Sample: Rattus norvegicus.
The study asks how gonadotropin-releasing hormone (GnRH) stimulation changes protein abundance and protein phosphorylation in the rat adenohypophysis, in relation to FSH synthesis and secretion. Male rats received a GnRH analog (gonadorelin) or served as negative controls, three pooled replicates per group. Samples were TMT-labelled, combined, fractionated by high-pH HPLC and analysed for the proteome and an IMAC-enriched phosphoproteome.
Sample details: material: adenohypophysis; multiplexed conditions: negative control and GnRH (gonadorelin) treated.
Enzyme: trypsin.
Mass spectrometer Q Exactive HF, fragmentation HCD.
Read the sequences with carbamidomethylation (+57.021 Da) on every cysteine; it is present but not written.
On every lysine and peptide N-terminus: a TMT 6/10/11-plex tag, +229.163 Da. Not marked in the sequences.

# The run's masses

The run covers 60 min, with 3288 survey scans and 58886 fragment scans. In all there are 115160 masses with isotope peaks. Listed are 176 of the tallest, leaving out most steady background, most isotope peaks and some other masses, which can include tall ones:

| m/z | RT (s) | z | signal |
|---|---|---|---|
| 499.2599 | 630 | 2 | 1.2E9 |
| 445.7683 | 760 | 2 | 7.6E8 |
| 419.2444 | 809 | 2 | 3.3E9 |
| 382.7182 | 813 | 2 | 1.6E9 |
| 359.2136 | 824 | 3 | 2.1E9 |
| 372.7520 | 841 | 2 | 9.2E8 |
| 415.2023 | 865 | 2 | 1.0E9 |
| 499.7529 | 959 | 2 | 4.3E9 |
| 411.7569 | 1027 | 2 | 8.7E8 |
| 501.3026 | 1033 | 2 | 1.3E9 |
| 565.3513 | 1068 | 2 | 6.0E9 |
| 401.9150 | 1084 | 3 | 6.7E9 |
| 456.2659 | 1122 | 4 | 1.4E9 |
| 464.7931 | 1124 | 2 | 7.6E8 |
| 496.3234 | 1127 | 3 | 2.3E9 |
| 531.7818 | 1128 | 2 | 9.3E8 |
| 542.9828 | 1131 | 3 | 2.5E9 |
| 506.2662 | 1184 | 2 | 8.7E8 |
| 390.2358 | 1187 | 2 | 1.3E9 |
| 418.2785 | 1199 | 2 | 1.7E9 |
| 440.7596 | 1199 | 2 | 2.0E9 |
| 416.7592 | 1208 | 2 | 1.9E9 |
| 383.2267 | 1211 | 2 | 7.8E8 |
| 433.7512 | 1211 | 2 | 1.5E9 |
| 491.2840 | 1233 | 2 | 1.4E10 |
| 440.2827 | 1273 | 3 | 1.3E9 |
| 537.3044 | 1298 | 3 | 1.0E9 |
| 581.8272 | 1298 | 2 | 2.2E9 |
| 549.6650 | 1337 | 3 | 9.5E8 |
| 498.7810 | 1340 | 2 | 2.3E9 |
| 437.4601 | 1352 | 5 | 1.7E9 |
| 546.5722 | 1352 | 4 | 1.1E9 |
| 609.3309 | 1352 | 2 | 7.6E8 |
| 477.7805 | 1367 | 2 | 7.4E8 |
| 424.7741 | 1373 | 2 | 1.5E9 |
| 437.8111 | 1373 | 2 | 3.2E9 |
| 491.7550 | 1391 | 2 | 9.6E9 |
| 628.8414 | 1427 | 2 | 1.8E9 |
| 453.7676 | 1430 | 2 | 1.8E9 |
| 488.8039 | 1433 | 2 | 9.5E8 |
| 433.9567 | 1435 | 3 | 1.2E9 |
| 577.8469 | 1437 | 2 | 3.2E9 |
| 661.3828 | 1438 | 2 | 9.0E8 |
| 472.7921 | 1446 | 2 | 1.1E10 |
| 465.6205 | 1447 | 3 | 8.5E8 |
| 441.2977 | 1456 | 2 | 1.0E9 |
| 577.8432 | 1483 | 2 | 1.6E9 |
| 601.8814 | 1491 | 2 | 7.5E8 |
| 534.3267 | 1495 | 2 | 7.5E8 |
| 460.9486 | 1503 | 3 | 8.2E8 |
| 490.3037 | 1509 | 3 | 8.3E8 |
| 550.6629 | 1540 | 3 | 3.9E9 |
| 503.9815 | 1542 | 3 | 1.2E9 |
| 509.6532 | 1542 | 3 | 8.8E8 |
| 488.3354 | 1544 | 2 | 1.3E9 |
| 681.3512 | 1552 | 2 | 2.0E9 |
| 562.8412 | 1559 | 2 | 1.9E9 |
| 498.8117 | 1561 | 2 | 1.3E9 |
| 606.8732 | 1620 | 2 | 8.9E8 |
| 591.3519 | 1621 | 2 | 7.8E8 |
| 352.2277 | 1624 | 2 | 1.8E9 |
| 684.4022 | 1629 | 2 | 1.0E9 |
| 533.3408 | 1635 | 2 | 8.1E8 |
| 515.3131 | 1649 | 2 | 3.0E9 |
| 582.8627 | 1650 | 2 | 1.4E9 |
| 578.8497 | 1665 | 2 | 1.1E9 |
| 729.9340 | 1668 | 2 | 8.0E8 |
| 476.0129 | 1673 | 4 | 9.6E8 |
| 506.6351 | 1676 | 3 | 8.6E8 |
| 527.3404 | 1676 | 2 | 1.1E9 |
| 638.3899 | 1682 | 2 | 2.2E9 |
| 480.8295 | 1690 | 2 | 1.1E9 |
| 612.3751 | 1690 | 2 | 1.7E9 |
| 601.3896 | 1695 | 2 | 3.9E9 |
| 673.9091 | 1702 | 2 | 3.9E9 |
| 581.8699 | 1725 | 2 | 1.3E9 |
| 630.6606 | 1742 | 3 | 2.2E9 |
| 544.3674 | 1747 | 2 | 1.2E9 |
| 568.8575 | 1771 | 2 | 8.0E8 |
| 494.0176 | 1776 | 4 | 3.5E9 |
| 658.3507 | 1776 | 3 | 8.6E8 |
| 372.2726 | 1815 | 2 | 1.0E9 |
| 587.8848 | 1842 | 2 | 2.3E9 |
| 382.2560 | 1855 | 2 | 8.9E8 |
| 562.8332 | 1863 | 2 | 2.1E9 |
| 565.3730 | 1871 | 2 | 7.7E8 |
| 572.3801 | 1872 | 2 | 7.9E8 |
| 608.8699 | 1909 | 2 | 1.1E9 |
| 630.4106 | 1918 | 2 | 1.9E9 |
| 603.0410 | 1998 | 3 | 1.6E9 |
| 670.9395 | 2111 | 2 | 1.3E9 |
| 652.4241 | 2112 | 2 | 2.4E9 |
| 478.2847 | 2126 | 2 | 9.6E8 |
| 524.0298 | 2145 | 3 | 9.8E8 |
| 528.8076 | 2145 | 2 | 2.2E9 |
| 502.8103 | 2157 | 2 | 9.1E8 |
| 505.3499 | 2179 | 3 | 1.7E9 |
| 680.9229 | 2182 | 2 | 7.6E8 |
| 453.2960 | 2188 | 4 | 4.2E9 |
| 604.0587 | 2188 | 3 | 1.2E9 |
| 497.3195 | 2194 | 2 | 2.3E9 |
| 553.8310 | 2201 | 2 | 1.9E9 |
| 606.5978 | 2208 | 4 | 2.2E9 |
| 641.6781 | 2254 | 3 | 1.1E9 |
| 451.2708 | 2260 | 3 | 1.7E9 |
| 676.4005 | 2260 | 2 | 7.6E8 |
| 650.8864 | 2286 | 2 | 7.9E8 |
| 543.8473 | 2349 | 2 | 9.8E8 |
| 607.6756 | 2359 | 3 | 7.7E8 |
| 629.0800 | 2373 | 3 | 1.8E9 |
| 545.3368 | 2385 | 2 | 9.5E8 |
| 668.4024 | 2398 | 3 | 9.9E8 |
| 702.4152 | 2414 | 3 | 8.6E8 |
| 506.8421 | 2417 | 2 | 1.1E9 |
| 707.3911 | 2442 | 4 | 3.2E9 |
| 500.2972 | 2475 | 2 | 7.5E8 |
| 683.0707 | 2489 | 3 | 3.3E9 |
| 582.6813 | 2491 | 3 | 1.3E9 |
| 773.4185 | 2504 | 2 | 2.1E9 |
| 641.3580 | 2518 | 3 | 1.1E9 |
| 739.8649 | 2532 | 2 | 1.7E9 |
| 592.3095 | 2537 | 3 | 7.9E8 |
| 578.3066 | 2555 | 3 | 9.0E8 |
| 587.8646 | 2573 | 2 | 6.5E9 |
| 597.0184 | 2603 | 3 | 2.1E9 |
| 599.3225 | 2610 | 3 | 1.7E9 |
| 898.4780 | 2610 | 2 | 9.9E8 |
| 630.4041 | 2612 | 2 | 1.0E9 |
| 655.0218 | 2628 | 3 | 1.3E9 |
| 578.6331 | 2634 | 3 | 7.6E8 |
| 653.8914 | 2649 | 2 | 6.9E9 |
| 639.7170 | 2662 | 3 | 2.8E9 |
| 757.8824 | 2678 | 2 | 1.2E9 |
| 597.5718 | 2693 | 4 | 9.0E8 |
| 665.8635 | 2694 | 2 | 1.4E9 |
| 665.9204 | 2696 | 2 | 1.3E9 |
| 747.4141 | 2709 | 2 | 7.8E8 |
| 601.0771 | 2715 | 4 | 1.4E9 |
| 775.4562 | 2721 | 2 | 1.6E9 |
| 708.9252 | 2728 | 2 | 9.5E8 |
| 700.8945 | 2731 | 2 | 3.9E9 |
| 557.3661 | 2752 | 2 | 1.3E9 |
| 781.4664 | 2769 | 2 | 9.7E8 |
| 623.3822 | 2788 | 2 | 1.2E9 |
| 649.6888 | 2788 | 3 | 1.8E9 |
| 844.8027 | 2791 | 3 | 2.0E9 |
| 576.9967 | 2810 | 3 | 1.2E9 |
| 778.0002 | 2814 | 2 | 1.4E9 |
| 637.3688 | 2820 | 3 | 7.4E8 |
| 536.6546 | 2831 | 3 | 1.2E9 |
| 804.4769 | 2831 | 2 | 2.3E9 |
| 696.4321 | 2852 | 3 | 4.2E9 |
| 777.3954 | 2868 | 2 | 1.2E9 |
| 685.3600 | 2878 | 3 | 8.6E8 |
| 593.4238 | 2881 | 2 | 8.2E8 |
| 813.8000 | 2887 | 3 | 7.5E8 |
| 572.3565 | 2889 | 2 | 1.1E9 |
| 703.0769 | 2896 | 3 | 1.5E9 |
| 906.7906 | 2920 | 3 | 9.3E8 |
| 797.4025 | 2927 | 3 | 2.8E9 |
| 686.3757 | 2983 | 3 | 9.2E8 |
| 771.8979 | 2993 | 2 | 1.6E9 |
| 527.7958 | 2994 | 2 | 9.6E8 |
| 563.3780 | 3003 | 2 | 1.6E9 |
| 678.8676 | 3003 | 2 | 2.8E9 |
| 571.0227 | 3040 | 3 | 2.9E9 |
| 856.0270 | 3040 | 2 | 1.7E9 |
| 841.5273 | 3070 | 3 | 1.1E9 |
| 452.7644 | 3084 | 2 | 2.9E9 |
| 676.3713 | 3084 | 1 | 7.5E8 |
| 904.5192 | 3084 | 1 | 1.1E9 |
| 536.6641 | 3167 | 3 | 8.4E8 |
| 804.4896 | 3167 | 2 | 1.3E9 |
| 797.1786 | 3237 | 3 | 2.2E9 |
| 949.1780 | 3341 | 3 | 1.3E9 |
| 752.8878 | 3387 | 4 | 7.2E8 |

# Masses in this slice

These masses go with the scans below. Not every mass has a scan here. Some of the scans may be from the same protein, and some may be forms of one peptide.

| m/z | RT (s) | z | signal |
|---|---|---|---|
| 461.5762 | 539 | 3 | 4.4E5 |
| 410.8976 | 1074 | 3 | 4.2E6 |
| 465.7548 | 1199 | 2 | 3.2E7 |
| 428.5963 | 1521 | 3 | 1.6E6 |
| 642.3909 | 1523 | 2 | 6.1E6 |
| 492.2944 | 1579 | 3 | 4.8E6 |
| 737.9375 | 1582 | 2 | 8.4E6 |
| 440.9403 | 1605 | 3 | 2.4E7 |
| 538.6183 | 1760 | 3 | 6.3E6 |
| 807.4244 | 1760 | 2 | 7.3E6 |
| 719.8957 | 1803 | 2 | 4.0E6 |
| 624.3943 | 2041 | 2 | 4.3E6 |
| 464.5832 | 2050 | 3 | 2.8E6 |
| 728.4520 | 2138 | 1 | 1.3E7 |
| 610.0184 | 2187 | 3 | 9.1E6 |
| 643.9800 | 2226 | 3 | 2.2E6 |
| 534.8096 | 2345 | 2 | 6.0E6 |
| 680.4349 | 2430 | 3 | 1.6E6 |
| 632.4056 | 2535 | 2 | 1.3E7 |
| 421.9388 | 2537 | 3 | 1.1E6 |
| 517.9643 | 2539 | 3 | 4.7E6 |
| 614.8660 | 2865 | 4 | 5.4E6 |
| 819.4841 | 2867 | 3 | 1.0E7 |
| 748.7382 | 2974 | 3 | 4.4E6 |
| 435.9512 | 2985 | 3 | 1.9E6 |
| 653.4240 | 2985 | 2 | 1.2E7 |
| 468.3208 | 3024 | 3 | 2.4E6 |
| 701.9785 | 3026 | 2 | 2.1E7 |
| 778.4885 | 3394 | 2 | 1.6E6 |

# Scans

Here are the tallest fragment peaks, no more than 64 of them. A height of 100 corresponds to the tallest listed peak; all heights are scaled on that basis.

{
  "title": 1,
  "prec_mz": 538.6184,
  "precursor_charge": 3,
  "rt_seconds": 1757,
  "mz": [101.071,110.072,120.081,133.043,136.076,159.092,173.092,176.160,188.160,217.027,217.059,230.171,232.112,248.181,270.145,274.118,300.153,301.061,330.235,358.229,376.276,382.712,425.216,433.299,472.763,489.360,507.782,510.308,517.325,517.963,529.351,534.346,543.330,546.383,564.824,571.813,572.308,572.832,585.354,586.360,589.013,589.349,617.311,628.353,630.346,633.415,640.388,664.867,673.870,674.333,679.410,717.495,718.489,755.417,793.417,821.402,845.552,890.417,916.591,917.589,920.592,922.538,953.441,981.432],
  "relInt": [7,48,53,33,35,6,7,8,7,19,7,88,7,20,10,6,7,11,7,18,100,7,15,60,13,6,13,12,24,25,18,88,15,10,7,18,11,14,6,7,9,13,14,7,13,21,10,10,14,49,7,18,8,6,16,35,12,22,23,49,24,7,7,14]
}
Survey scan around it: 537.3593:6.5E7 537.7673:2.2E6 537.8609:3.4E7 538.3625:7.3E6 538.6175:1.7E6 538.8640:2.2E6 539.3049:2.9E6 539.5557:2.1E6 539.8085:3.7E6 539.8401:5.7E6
Peaks accounted for: 101.071 (immonium Q); 120.081 (immonium F); 133.043 (immonium C(cam)); 230.171 (intact tag); 376.276 (y1); 433.299 (y2); 517.325 (y3-NH3); 534.346 (y3); 617.311 (b4); 633.415 (y4); 674.333 (b5); 821.402 (b6); 953.441 (a7); 981.432 (b7)
Best candidate: DQGSGFCVTGK (prob. 98%)

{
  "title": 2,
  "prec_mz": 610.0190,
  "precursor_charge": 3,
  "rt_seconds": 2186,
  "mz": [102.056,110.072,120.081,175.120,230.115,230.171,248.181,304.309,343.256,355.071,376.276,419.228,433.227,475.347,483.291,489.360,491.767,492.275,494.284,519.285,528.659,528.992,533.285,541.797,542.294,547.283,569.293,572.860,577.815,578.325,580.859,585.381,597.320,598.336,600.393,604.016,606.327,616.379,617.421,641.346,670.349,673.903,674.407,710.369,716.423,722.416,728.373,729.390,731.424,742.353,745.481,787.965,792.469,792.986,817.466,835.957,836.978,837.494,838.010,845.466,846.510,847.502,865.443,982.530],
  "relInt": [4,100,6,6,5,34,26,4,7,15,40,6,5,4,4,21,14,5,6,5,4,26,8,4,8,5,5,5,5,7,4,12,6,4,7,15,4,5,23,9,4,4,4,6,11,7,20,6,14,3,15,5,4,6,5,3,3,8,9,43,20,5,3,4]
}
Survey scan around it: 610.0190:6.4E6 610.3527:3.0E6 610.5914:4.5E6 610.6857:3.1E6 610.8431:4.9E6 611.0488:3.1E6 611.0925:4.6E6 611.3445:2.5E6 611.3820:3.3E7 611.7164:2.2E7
Peaks accounted for: 102.056 (immonium E); 110.072 (immonium H); 230.115 (int. TQ); 230.171 (intact tag); 343.256 (b1); 376.276 (y1); 483.291 (y6-H2O 2+); 489.360 (y2); 491.767 (b6 2+); 533.285 (b7-H2O 2+); 542.294 (b7 2+); 585.381 (b3); 597.320 (b8-H2O 2+); 600.393 (y3-NH3); 604.016 (prec-H2O 3+); 606.327 (b8 2+); 617.421 (y3); 670.349 (b9 2+); 716.423 (b4); 745.481 (y4); 817.466 (a5); 845.466 (b5); 982.530 (b6)
Best candidate: ILEMEHTQQLK (prob. 99%)

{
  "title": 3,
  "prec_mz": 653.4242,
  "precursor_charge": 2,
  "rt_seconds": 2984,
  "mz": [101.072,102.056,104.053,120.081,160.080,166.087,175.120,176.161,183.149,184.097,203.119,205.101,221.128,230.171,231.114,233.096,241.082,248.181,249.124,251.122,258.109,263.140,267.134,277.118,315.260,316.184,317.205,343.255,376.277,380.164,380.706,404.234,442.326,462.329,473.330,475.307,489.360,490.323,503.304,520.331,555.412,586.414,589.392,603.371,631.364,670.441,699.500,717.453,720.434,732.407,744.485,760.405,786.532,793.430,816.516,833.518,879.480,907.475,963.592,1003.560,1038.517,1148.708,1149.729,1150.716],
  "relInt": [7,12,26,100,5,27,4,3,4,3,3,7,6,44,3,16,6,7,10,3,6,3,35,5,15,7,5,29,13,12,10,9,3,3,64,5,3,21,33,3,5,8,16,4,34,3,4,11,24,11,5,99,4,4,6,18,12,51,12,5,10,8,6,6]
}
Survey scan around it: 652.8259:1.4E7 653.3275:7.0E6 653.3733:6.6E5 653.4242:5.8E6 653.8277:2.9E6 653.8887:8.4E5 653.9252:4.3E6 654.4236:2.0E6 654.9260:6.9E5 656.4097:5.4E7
Peaks accounted for: 104.053 (immonium M); 120.081 (immonium F); 230.171 (intact tag); 315.260 (a1); 343.255 (b1); 376.277 (y1); 462.329 (a2); 473.330 (y2); 490.323 (b2); 586.414 (y3); 589.392 (b3); 717.453 (y4); 720.434 (b4); 816.516 (y5); 833.518 (b5); 963.592 (y6)
Best candidate: IFVMIPK (prob. 99%)

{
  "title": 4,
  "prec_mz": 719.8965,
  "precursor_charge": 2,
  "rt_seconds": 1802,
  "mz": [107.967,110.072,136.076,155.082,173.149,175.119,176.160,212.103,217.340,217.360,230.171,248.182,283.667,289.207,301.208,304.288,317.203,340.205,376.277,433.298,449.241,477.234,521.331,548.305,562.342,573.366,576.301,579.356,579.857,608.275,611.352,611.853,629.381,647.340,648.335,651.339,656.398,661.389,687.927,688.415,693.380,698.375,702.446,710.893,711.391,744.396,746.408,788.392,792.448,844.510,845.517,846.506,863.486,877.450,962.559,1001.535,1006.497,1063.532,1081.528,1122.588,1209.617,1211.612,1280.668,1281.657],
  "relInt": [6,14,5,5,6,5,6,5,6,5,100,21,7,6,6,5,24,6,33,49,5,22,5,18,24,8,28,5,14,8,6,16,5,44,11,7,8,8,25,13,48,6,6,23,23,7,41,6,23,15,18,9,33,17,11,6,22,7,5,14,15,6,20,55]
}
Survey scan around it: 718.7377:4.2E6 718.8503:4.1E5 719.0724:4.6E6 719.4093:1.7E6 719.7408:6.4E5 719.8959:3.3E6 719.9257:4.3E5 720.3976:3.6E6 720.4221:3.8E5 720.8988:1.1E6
Peaks accounted for: 230.171 (intact tag); 289.207 (a1); 317.203 (b1); 376.277 (y1); 433.298 (y2); 449.241 (a2); 477.234 (b2); 548.305 (a3); 562.342 (y3); 576.301 (b3); 647.340 (b4); 693.380 (y4); 710.893 (prec-H2O 2+); 711.391 (prec-H2O 2+ isotope); 746.408 (b5); 792.448 (y5); 863.486 (y6); 877.450 (b6); 962.559 (y7); 1006.497 (b7); 1122.588 (y8)
Best candidate: SCVAVMEGK (prob. 99%)

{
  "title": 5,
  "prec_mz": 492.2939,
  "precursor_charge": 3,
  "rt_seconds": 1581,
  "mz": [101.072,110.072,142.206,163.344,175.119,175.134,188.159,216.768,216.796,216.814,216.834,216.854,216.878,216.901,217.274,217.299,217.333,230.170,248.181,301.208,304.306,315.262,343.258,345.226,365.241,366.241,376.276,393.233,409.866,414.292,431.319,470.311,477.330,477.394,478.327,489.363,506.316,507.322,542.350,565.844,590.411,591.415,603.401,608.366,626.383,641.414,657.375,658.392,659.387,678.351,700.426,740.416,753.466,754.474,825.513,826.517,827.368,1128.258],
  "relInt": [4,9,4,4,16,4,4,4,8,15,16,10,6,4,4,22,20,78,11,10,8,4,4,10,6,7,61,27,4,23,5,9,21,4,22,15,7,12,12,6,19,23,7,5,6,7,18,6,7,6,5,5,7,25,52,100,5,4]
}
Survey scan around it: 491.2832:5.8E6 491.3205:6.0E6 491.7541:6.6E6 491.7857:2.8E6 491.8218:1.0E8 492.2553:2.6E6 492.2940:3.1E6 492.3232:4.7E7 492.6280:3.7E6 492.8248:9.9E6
Peaks accounted for: 101.072 (immonium Q); 230.170 (intact tag); 301.208 (b1); 376.276 (y1); 414.292 (b2); 489.363 (y2); 542.350 (b3); 603.401 (y3); 657.375 (b4); 700.426 (y4-NH3); 740.416 (b5-H2O)
Best candidate: AIQDTNNLK (prob. 99%)

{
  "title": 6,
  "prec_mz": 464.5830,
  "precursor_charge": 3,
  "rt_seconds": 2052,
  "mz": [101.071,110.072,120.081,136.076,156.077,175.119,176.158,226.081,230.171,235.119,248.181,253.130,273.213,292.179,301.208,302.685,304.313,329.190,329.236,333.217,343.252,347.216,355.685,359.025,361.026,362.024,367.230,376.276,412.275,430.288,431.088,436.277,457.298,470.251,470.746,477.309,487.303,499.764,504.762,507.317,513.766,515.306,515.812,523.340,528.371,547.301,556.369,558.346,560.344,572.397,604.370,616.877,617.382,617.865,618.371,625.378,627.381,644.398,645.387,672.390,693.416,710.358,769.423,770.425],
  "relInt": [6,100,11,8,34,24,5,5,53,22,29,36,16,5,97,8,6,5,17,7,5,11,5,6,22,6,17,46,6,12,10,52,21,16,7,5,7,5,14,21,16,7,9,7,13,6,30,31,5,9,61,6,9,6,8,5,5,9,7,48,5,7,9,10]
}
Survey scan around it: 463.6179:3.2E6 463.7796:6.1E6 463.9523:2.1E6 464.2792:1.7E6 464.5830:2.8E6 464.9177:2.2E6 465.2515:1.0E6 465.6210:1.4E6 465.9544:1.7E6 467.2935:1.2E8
Peaks accounted for: 110.072 (immonium H); 156.077 (y1); 230.171 (intact tag); 235.119 (y2-H2O); 253.130 (y2); 343.252 (b1); 347.216 (b4 2+); 457.298 (b2); 470.251 (b6 2+); 504.762 (b7-H2O 2+); 513.766 (b7 2+); 528.371 (a3); 556.369 (b3)
Best candidate: LNVHMDSIPH (prob. 99%)

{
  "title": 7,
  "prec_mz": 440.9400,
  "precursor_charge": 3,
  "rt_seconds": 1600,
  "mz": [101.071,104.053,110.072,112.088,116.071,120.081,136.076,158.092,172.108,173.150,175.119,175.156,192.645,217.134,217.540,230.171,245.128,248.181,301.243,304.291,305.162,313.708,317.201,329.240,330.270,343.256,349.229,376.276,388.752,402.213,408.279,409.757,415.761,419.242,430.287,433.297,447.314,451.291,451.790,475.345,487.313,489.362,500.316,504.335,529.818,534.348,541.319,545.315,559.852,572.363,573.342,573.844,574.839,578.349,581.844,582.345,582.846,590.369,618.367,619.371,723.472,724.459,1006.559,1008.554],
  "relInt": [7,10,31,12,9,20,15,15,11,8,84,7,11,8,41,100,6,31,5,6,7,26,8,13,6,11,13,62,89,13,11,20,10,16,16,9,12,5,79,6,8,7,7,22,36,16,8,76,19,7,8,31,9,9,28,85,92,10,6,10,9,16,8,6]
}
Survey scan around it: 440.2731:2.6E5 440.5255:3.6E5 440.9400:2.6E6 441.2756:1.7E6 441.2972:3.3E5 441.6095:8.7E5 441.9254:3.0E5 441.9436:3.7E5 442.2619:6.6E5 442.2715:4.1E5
Peaks accounted for: 112.088 (immonium R-NH3); 120.081 (immonium F); 158.092 (y1-NH3); 175.119 (y1); 230.171 (intact tag); 305.162 (y2-NH3); 317.201 (b1); 388.752 (y4 2+); 402.213 (y3-NH3); 419.242 (y3); 430.287 (b2); 451.790 (b4 2+); 500.316 (b5 2+); 545.315 (b3); 573.844 (b6 2+)
Best candidate: SIDKPFR (prob. 98%)

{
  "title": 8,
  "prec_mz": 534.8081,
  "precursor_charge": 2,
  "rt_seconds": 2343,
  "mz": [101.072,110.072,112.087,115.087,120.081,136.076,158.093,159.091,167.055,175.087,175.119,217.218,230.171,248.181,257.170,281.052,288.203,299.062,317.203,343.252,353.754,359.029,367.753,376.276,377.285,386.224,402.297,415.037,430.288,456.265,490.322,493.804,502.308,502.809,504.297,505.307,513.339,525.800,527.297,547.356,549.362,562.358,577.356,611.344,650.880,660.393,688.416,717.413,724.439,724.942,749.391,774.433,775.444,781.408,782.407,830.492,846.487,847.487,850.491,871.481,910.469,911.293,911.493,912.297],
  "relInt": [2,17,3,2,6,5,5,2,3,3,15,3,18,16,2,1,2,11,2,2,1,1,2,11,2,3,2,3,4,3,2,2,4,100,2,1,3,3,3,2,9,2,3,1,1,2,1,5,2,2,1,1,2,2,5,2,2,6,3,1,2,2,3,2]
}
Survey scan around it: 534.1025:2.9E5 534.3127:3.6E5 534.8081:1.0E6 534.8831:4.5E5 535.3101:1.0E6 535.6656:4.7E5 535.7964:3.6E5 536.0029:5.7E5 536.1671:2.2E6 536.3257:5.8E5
Peaks accounted for: 112.087 (immonium R-NH3); 120.081 (immonium F); 158.093 (y1-NH3); 175.119 (y1); 230.171 (intact tag); 288.203 (y2); 317.203 (b1); 402.297 (a2); 430.288 (b2); 502.809 (prec-CH4SO 2+); 525.800 (prec-H2O 2+); 549.362 (a3); 577.356 (b3); 660.393 (b4-CH4SO); 688.416 (y6-CH4SO); 717.413 (b5-CH4SO); 781.408 (b5)
Best candidate: SIFM[+15.9949]GLR (prob. 99%)

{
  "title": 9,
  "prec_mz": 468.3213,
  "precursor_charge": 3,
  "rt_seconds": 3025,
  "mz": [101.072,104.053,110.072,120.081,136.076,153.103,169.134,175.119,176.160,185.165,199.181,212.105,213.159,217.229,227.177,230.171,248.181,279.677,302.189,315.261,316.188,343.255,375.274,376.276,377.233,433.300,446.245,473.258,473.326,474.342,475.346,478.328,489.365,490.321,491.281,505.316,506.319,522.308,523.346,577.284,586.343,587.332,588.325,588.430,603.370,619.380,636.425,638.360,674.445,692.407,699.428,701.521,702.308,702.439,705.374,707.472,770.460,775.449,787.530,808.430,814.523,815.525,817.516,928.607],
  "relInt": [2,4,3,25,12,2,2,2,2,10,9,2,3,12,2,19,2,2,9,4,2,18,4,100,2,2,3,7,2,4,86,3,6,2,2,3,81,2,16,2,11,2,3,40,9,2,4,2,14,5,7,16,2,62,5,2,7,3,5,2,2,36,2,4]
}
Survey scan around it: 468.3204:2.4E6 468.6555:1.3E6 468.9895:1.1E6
Peaks accounted for: 136.076 (immonium Y); 185.165 (int. VL-CO); 199.181 (int. LL-CO); 213.159 (int. VL); 227.177 (int. LL); 230.171 (intact tag); 315.261 (a1); 343.255 (b1); 376.276 (y1); 475.346 (y2); 478.328 (a2); 506.319 (b2); 588.430 (y3); 603.370 (b3); 674.445 (a4); 702.439 (b4); 787.530 (a5); 815.525 (b5); 928.607 (b6)
Best candidate: LYPVLLVK (prob. 99%)
Likely also present: QDILAIFK (3+, m/z 469.30): 473.258 (b2); 523.346 (y2); 586.343 (b3); 699.428 (b4); 707.472 (y4); 770.460 (b5)

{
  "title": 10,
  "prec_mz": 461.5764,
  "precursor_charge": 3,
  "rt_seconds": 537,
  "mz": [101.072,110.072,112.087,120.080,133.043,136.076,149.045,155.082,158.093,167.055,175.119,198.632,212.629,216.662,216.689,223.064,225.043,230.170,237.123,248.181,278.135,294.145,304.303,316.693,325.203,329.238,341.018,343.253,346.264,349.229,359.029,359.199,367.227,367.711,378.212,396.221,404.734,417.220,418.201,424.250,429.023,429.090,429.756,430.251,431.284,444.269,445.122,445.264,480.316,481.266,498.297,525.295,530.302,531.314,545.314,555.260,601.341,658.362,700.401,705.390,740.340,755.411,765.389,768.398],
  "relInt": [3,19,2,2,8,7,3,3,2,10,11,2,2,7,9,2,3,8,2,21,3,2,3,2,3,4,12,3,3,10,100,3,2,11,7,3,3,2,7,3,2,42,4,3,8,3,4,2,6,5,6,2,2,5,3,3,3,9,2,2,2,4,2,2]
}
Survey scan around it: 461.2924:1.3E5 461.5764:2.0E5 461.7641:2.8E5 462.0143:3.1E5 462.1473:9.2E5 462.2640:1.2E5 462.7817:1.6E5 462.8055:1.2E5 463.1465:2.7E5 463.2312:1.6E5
Peaks accounted for: 101.072 (immonium Q); 110.072 (immonium H); 112.087 (immonium R-NH3); 136.076 (immonium Y); 158.093 (y1-NH3); 175.119 (y1); 230.170 (intact tag); 278.135 (y5 2+); 343.253 (b1); 418.201 (y4); 480.316 (b2); 555.260 (y5); 700.401 (b4); 740.340 (y7)
Best candidate: LHYGQHGGER (prob. 85%); another sequence or form (prob. 15%)

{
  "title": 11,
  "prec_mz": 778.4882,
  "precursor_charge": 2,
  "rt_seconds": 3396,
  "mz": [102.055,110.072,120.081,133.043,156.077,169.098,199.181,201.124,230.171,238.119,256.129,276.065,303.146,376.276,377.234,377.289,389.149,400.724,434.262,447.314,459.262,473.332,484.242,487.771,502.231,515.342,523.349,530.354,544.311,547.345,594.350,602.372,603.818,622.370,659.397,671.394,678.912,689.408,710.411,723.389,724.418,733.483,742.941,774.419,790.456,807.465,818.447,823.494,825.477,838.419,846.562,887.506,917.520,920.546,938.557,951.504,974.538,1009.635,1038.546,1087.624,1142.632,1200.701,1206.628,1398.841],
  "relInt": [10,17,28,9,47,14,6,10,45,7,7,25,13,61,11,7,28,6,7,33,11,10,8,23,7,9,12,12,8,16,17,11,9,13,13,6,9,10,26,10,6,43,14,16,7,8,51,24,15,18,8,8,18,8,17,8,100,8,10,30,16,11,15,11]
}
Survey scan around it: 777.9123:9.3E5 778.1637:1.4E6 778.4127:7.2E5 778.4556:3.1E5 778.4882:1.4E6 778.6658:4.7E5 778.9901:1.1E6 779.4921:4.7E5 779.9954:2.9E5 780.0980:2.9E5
Peaks accounted for: 120.081 (immonium F); 230.171 (intact tag); 376.276 (y1); 434.262 (b2); 523.349 (y2); 547.345 (b3); 710.411 (b4); 733.483 (y4); 823.494 (b5); 846.562 (y5); 920.546 (b6); 1009.635 (y6)
Best candidate: FGLYLPLFK (prob. 99%)

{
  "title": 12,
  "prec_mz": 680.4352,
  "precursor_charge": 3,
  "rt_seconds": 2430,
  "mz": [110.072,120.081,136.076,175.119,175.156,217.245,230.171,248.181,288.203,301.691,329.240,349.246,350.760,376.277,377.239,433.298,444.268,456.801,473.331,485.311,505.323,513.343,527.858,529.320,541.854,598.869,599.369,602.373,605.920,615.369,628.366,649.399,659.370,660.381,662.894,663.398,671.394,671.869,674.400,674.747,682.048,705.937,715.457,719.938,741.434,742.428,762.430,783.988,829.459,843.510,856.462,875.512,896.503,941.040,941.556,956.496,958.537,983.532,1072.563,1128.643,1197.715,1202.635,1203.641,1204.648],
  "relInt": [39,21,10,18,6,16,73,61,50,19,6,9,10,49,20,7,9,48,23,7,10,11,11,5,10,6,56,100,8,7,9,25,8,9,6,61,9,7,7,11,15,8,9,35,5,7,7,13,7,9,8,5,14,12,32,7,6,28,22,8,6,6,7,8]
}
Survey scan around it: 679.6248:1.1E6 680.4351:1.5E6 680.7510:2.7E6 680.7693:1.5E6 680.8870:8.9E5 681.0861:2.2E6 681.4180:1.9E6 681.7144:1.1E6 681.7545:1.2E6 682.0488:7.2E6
Peaks accounted for: 230.171 (intact tag); 376.277 (y1); 473.331 (y2); 529.320 (b3); 605.920 (y7 2+); 671.394 (b5); 742.428 (b6); 783.988 (b12 2+); 829.459 (b7); 983.532 (b9)
Best candidate: GLEAAASPGLLKPK (prob. 90%)

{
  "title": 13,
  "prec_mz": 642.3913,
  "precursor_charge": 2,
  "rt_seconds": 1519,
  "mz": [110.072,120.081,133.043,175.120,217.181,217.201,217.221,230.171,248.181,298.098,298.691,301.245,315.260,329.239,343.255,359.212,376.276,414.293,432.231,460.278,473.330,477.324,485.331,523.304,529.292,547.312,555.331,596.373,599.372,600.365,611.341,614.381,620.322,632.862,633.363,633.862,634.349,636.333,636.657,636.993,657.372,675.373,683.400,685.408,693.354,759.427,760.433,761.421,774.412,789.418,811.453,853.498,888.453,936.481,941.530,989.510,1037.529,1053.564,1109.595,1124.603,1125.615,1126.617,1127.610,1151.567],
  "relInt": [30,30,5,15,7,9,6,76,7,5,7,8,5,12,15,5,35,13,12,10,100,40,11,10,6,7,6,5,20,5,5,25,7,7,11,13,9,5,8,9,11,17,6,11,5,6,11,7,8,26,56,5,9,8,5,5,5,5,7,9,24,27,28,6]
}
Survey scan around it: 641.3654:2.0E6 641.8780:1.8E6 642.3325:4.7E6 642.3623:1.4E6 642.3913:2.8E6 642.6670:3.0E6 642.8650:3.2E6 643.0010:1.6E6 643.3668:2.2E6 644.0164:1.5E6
Peaks accounted for: 230.171 (intact tag); 315.260 (a1); 343.255 (b1); 376.276 (y1); 414.293 (b2); 473.330 (y2); 485.331 (b3); 599.372 (b4); 685.408 (y4); 811.453 (b6); 941.530 (y7)
Best candidate: LAANPDPK (prob. 99%)
Likely also present: VMSQNFTNCHTK (3+, m/z 642.33): 460.278 (b2); 477.324 (y2); 547.312 (b3); 614.381 (y3); 675.373 (b4); 774.412 (y4); 789.418 (b5); 888.453 (y5); 936.481 (b6); 989.510 (y6); 1037.529 (b7); 1151.567 (b8)

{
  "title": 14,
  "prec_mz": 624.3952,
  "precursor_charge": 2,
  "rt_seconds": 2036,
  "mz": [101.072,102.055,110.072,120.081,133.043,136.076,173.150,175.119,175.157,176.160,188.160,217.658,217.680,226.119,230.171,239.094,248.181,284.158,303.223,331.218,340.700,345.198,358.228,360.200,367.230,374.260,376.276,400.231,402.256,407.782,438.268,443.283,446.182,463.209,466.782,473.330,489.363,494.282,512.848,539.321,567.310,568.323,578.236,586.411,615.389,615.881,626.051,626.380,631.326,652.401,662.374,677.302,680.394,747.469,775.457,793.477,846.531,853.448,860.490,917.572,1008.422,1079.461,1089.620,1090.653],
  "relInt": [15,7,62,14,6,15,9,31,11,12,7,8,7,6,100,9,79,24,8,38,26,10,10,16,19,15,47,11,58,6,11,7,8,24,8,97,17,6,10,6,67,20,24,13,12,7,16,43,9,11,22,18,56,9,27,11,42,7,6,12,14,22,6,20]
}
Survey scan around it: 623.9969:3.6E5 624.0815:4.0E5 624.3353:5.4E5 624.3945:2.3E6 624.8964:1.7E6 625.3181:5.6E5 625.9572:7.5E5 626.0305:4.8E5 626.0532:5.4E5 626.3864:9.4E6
Peaks accounted for: 136.076 (immonium Y); 230.171 (intact tag); 303.223 (a1); 331.218 (b1); 374.260 (a2); 376.276 (y1); 402.256 (b2); 473.330 (y2); 586.411 (y3); 615.389 (prec-H2O 2+); 615.881 (prec-NH3 2+); 662.374 (b4); 775.457 (b5); 846.531 (y5); 917.572 (y6)
Best candidate: TAPYLPK (prob. 95%)

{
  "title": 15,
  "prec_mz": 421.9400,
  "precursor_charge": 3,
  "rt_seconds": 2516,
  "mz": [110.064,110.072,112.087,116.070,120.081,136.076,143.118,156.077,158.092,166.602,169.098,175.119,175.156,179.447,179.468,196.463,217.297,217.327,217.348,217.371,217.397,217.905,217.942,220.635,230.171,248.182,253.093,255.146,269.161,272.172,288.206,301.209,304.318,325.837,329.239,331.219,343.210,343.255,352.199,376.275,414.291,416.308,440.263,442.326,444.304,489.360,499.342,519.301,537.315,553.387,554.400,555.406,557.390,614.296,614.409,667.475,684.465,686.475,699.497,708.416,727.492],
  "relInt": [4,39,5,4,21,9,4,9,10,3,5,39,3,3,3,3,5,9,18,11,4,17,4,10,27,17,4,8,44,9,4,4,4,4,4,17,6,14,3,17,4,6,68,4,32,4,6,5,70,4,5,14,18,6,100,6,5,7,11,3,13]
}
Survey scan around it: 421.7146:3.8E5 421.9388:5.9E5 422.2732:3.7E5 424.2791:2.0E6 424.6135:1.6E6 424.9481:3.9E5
Peaks accounted for: 112.087 (immonium R-NH3); 158.092 (y1-NH3); 169.098 (int. PA); 175.119 (y1); 220.635 (y4 2+); 230.171 (intact tag); 255.146 (y2-NH3); 269.161 (y5 2+); 272.172 (y2); 331.219 (b1); 343.210 (y3); 416.308 (a2); 440.263 (y4); 444.304 (b2); 537.315 (y5); 557.390 (b3); 614.409 (b4); 699.497 (a5); 727.492 (b5)
Best candidate: TLIGIPPAPR (prob. 99%)

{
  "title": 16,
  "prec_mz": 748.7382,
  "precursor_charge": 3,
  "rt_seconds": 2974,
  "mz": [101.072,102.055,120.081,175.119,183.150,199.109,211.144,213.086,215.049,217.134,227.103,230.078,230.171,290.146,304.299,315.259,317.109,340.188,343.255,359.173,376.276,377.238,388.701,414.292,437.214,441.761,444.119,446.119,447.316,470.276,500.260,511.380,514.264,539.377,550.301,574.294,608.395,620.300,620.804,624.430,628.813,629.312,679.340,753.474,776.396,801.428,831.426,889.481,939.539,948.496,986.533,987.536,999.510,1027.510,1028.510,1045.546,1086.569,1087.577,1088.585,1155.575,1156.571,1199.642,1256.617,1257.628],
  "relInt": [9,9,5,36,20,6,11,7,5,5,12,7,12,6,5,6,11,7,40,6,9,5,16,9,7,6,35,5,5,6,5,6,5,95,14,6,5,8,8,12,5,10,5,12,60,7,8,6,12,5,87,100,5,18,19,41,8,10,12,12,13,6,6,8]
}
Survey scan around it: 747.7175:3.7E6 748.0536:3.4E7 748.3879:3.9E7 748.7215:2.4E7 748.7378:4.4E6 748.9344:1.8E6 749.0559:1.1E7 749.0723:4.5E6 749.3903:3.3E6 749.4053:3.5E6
Peaks accounted for: 101.072 (immonium Q); 102.055 (immonium E); 120.081 (immonium F); 175.119 (y1); 230.171 (intact tag); 315.259 (a1); 340.188 (int. PLE); 343.255 (b1); 359.173 (int. PFN); 414.292 (b2); 514.264 (y9-H2O 2+); 574.294 (y5); 624.430 (b4); 753.474 (b5); 801.428 (y7); 939.539 (b7); 948.496 (y8); 1028.510 (y9-NH3); 1045.546 (y9); 1086.569 (b8); 1199.642 (b9)
Best candidate: IAPLEEGM[+15.9949]LPFNLAEAQR (prob. 99%)

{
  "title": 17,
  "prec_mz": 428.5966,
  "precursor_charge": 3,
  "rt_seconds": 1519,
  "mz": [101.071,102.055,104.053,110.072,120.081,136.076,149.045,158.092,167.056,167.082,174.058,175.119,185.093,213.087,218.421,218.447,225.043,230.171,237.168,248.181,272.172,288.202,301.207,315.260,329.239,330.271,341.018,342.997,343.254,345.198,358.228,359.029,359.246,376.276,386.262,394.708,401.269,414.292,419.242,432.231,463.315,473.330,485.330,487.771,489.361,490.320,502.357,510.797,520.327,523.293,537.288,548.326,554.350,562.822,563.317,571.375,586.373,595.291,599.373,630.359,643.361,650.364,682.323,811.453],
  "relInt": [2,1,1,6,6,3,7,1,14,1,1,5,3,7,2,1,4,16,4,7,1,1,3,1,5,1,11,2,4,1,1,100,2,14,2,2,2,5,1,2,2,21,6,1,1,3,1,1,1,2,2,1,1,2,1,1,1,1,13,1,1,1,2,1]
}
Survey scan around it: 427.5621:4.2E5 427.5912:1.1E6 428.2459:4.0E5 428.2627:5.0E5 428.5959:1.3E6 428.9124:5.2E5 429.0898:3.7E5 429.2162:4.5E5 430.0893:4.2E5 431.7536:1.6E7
Same neutral mass as scan 13, at another charge and at about the same time. Shared peaks include scan 13's b1, b2, b3, b4, b6, y1 and y2.
Peaks accounted for: 230.171 (intact tag); 237.168 (y2 2+); 315.260 (a1); 343.254 (b1); 359.246 (y1-NH3); 376.276 (y1); 414.292 (b2); 473.330 (y2); 485.330 (b3); 571.375 (a4); 599.373 (b4); 811.453 (b6)
Best candidate: LAANPDPK (prob. 99%)

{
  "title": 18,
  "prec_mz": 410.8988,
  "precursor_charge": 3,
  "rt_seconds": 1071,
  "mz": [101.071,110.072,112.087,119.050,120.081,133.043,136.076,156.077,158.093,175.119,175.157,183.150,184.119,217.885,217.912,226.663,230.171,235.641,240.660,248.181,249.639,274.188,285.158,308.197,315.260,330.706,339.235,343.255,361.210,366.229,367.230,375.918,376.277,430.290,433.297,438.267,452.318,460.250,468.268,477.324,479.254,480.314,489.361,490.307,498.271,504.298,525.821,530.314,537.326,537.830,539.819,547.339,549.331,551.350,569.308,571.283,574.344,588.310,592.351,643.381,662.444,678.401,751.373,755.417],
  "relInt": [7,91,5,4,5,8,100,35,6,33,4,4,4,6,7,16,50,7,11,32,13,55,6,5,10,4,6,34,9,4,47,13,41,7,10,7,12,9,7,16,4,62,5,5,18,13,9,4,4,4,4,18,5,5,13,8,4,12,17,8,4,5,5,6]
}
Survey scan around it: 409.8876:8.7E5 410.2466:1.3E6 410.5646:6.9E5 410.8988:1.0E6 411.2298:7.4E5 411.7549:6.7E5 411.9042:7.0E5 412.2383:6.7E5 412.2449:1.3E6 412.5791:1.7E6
Peaks accounted for: 101.071 (immonium Q); 110.072 (immonium H); 112.087 (immonium R-NH3); 136.076 (immonium Y); 158.093 (y1-NH3); 175.119 (y1); 230.171 (intact tag); 240.660 (b2 2+); 274.188 (y2); 315.260 (a1); 343.255 (b1); 452.318 (a2); 460.250 (y4); 479.254 (b6 2+); 480.314 (b2); 571.283 (y5-NH3); 588.310 (y5); 643.381 (b3); 751.373 (y6)
Best candidate: IHYQADVR (prob. 99%)

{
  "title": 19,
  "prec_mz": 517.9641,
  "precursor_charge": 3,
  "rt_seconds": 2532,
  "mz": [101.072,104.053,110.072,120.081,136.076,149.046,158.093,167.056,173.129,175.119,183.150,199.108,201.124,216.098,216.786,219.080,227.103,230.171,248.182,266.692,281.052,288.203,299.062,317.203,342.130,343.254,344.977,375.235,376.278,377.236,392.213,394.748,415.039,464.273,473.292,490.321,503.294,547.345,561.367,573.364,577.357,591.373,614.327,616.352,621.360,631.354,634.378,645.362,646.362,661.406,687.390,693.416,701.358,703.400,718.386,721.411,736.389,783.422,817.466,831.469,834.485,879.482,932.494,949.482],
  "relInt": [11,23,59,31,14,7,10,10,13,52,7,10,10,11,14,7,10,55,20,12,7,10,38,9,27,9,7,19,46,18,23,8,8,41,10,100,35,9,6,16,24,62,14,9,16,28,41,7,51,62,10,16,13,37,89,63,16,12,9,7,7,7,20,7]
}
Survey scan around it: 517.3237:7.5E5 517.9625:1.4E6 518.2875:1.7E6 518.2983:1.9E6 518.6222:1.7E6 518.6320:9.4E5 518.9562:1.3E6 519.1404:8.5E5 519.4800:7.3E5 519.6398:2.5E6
Peaks accounted for: 101.072 (immonium Q); 120.081 (immonium F); 158.093 (y1-NH3); 175.119 (y1); 230.171 (intact tag); 288.203 (y2); 317.203 (b1); 375.235 (y3); 464.273 (b2); 503.294 (y4); 577.357 (b3); 614.327 (y5-NH3); 631.354 (y5); 634.378 (b4); 693.416 (a5); 701.358 (y6-NH3); 703.400 (b5-H2O); 718.386 (y6); 721.411 (b5); 831.469 (y7); 834.485 (b6)
Best candidate: SFLGSISQQSIR (prob. 99%)
Likely also present: FITPEDMNK (3+, m/z 518.29): 376.278 (y1); 490.321 (b2); 591.373 (b3); 621.360 (y3); 736.389 (y4); 817.466 (b5); 932.494 (b6)

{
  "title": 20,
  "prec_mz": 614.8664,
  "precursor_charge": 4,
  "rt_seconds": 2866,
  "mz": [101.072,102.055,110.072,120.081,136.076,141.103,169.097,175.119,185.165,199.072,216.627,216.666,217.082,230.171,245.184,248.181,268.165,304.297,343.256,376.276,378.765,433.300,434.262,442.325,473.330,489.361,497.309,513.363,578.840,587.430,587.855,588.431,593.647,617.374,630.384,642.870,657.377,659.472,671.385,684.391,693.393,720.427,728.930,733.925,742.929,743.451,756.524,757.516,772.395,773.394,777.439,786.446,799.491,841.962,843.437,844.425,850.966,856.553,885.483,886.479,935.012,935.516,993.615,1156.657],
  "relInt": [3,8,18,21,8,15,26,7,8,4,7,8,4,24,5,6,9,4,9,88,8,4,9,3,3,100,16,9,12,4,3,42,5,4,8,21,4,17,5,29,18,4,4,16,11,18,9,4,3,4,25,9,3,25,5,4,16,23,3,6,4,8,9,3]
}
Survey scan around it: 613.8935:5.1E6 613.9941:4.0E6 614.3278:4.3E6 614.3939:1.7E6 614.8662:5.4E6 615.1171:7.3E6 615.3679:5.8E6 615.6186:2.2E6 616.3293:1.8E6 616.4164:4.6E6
Peaks accounted for: 101.072 (immonium Q); 102.055 (immonium E); 110.072 (immonium H); 120.081 (immonium F); 136.076 (immonium Y); 141.103 (int. PA-CO); 169.097 (int. PA); 199.072 (int. SE-H2O); 217.082 (int. SE); 230.171 (intact tag); 245.184 (y2 2+); 268.165 (int. PAV); 376.276 (y1); 378.765 (y5 2+); 434.262 (b2); 489.361 (y2); 497.309 (b7 2+); 578.840 (b8 2+); 588.431 (y3); 630.384 (b4); 642.870 (b9 2+); 659.472 (y4); 684.391 (b10-H2O 2+); 693.393 (b10 2+); 733.925 (b11-H2O 2+); 742.929 (b11 2+); 756.524 (y5); 777.439 (b12-H2O 2+); 786.446 (b12 2+); 841.962 (b13-H2O 2+); 850.966 (b13 2+); 856.553 (b6); 935.012 (b15 2+); 935.516 (b15 2+ isotope); 993.615 (b7)
Best candidate: GFPVLLHYQTVSEPAVIK (prob. 99%)

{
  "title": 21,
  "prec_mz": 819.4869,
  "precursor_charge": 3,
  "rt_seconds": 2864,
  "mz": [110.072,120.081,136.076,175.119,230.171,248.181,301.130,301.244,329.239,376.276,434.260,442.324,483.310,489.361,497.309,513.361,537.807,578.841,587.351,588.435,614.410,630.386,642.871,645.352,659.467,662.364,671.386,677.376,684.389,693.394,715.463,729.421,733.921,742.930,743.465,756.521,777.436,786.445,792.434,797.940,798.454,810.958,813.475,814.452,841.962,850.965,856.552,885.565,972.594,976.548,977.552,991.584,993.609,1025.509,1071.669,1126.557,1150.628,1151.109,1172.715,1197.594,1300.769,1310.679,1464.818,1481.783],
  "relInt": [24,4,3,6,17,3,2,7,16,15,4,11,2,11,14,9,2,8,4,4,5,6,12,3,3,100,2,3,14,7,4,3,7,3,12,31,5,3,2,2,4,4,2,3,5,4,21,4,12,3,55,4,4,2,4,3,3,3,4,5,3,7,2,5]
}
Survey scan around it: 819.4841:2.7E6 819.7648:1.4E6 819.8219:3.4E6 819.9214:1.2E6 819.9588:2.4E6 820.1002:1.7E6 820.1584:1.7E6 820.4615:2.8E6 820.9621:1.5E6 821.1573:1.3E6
The same neutral mass as scan 20, at another charge and at about the same time. The peaks in common include that scan's b11 2+, b12 2+, b13 2+, y1, y2, y3, y4 and y5.
Peaks accounted for: 110.072 (immonium H); 120.081 (immonium F); 136.076 (immonium Y); 230.171 (intact tag); 301.130 (int. HY); 376.276 (y1); 434.260 (b2); 489.361 (y2); 497.309 (b7 2+); 578.841 (b8 2+); 588.435 (y3); 630.386 (b4); 642.871 (b9 2+); 659.467 (y4); 684.389 (b10-H2O 2+); 693.394 (b10 2+); 733.921 (b11-H2O 2+); 742.930 (b11 2+); 743.465 (b5); 756.521 (y5); 777.436 (b12-H2O 2+); 786.445 (b12 2+); 792.434 (y12-NH3 2+); 813.475 (prec-H2O 3+); 841.962 (b13-H2O 2+); 850.965 (b13 2+); 856.552 (b6); 885.565 (y6); 972.594 (y7); 993.609 (b7); 1071.669 (y8); 1172.715 (y9); 1300.769 (y10)
Best candidate: GFPVLLHYQTVSEPAVIK (prob. 99%)

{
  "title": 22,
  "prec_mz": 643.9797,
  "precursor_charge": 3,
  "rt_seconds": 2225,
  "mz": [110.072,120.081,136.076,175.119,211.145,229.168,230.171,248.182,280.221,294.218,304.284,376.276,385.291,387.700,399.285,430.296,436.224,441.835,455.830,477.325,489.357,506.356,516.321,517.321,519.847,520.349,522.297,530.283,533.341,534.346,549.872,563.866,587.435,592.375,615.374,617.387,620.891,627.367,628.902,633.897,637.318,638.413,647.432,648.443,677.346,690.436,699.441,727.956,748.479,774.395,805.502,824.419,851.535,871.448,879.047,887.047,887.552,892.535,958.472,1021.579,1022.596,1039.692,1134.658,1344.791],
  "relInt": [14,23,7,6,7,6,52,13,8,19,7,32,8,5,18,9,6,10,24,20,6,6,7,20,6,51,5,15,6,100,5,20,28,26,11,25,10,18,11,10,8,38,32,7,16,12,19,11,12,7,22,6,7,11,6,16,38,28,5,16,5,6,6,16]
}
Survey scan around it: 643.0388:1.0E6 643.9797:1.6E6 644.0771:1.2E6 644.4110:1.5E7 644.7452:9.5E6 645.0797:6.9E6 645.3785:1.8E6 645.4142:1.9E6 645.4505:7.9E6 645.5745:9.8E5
Peaks accounted for: 110.072 (immonium H); 120.081 (immonium F); 175.119 (y1); 230.171 (intact tag); 387.700 (y6 2+); 436.224 (y7 2+); 522.297 (y4); 530.283 (b3); 637.318 (y5); 677.346 (b4); 774.395 (y6); 824.419 (b5); 871.448 (y7); 958.472 (y8)
Best candidate: NGEFFM[+15.9949]SPHDFVTR with an M+1 precursor (prob. 90%)

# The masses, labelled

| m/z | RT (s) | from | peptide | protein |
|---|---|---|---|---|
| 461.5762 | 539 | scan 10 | LHYGQHGGER | Sall2 |
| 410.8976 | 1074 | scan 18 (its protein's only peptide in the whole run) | IHYQADVR | Mapk8ip1 (rests on one peptide) |
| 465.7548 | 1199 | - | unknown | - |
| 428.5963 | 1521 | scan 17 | LAANPDPK | Eloa |
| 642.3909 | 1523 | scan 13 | LAANPDPK | Eloa |
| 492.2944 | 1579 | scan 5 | AIQDTNNLK | C10h17orf75 |
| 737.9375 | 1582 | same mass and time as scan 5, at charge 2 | AIQDTNNLK | C10h17orf75 |
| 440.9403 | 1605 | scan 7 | SIDKPFR | Hbs1l |
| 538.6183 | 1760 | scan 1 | DQGSGFCVTGK | Hbs1l |
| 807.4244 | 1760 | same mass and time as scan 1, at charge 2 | DQGSGFCVTGK | Hbs1l |
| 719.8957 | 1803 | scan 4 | SCVAVMEGK | Hspa9 |
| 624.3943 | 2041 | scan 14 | TAPYLPK | Dtnbp1 |
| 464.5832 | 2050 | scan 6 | LNVHMDSIPH | Selenot |
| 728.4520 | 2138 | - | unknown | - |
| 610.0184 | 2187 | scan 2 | ILEMEHTQQLK | Dtnbp1 |
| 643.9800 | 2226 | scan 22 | NGEFFM[+15.9949]SPHDFVTR with an M+1 precursor | Slc25a13 |
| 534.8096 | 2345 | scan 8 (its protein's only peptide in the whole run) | SIFM[+15.9949]GLR | Rfx3 (rests on one peptide) |
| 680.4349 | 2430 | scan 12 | GLEAAASPGLLKPK | Sall2 |
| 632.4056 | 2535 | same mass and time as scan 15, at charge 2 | TLIGIPPAPR | Hspa9 |
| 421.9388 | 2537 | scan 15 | TLIGIPPAPR | Hspa9 |
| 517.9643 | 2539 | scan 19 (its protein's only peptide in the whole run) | SFLGSISQQSIR | Pih1d1 (rests on one peptide) |
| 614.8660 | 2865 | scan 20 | GFPVLLHYQTVSEPAVIK | Hbs1l |
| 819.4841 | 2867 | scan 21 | GFPVLLHYQTVSEPAVIK | Hbs1l |
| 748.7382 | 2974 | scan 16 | IAPLEEGM[+15.9949]LPFNLAEAQR | Slc25a13 |
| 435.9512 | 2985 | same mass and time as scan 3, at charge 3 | IFVMIPK | Rbm45 |
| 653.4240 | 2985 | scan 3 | IFVMIPK | Rbm45 |
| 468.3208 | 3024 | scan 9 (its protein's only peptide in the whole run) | LYPVLLVK | Mrpl55 (rests on one peptide) |
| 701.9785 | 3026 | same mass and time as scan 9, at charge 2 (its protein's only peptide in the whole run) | LYPVLLVK | Mrpl55 (rests on one peptide) |
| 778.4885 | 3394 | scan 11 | FGLYLPLFK | Slc25a13 |

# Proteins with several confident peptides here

- Scans 1, 7, 20 and 21: 3 peptides of HBS1-like protein (Hbs1l, Q6AXM7). These scans cover residues 478-484, 493-503 and 592-609 of its 679 residues.
- Scans 2 and 14: 2 peptides of Dysbindin (Dtnbp1, Q5M834). These scans cover residues 38-44 and 181-191 of its 352 residues.
- Scans 4 and 15: 2 peptides of Stress-70 protein, mitochondrial (Hspa9, P48721). These scans cover residues 65-73 and 504-513 of its 679 residues.
- Scans 10 and 12: 2 peptides of Sal-like protein 2 (Sall2, D4ADE6). These scans cover residues 337-350 and 646-655 of its 1004 residues.
- Scans 11, 16 and 22: 3 peptides of Electrogenic aspartate/glutamate antiporter SLC25A13, mitochondrial (Slc25a13, F1LZW6). These scans cover residues 30-43, 293-310 and 655-663 of its 676 residues.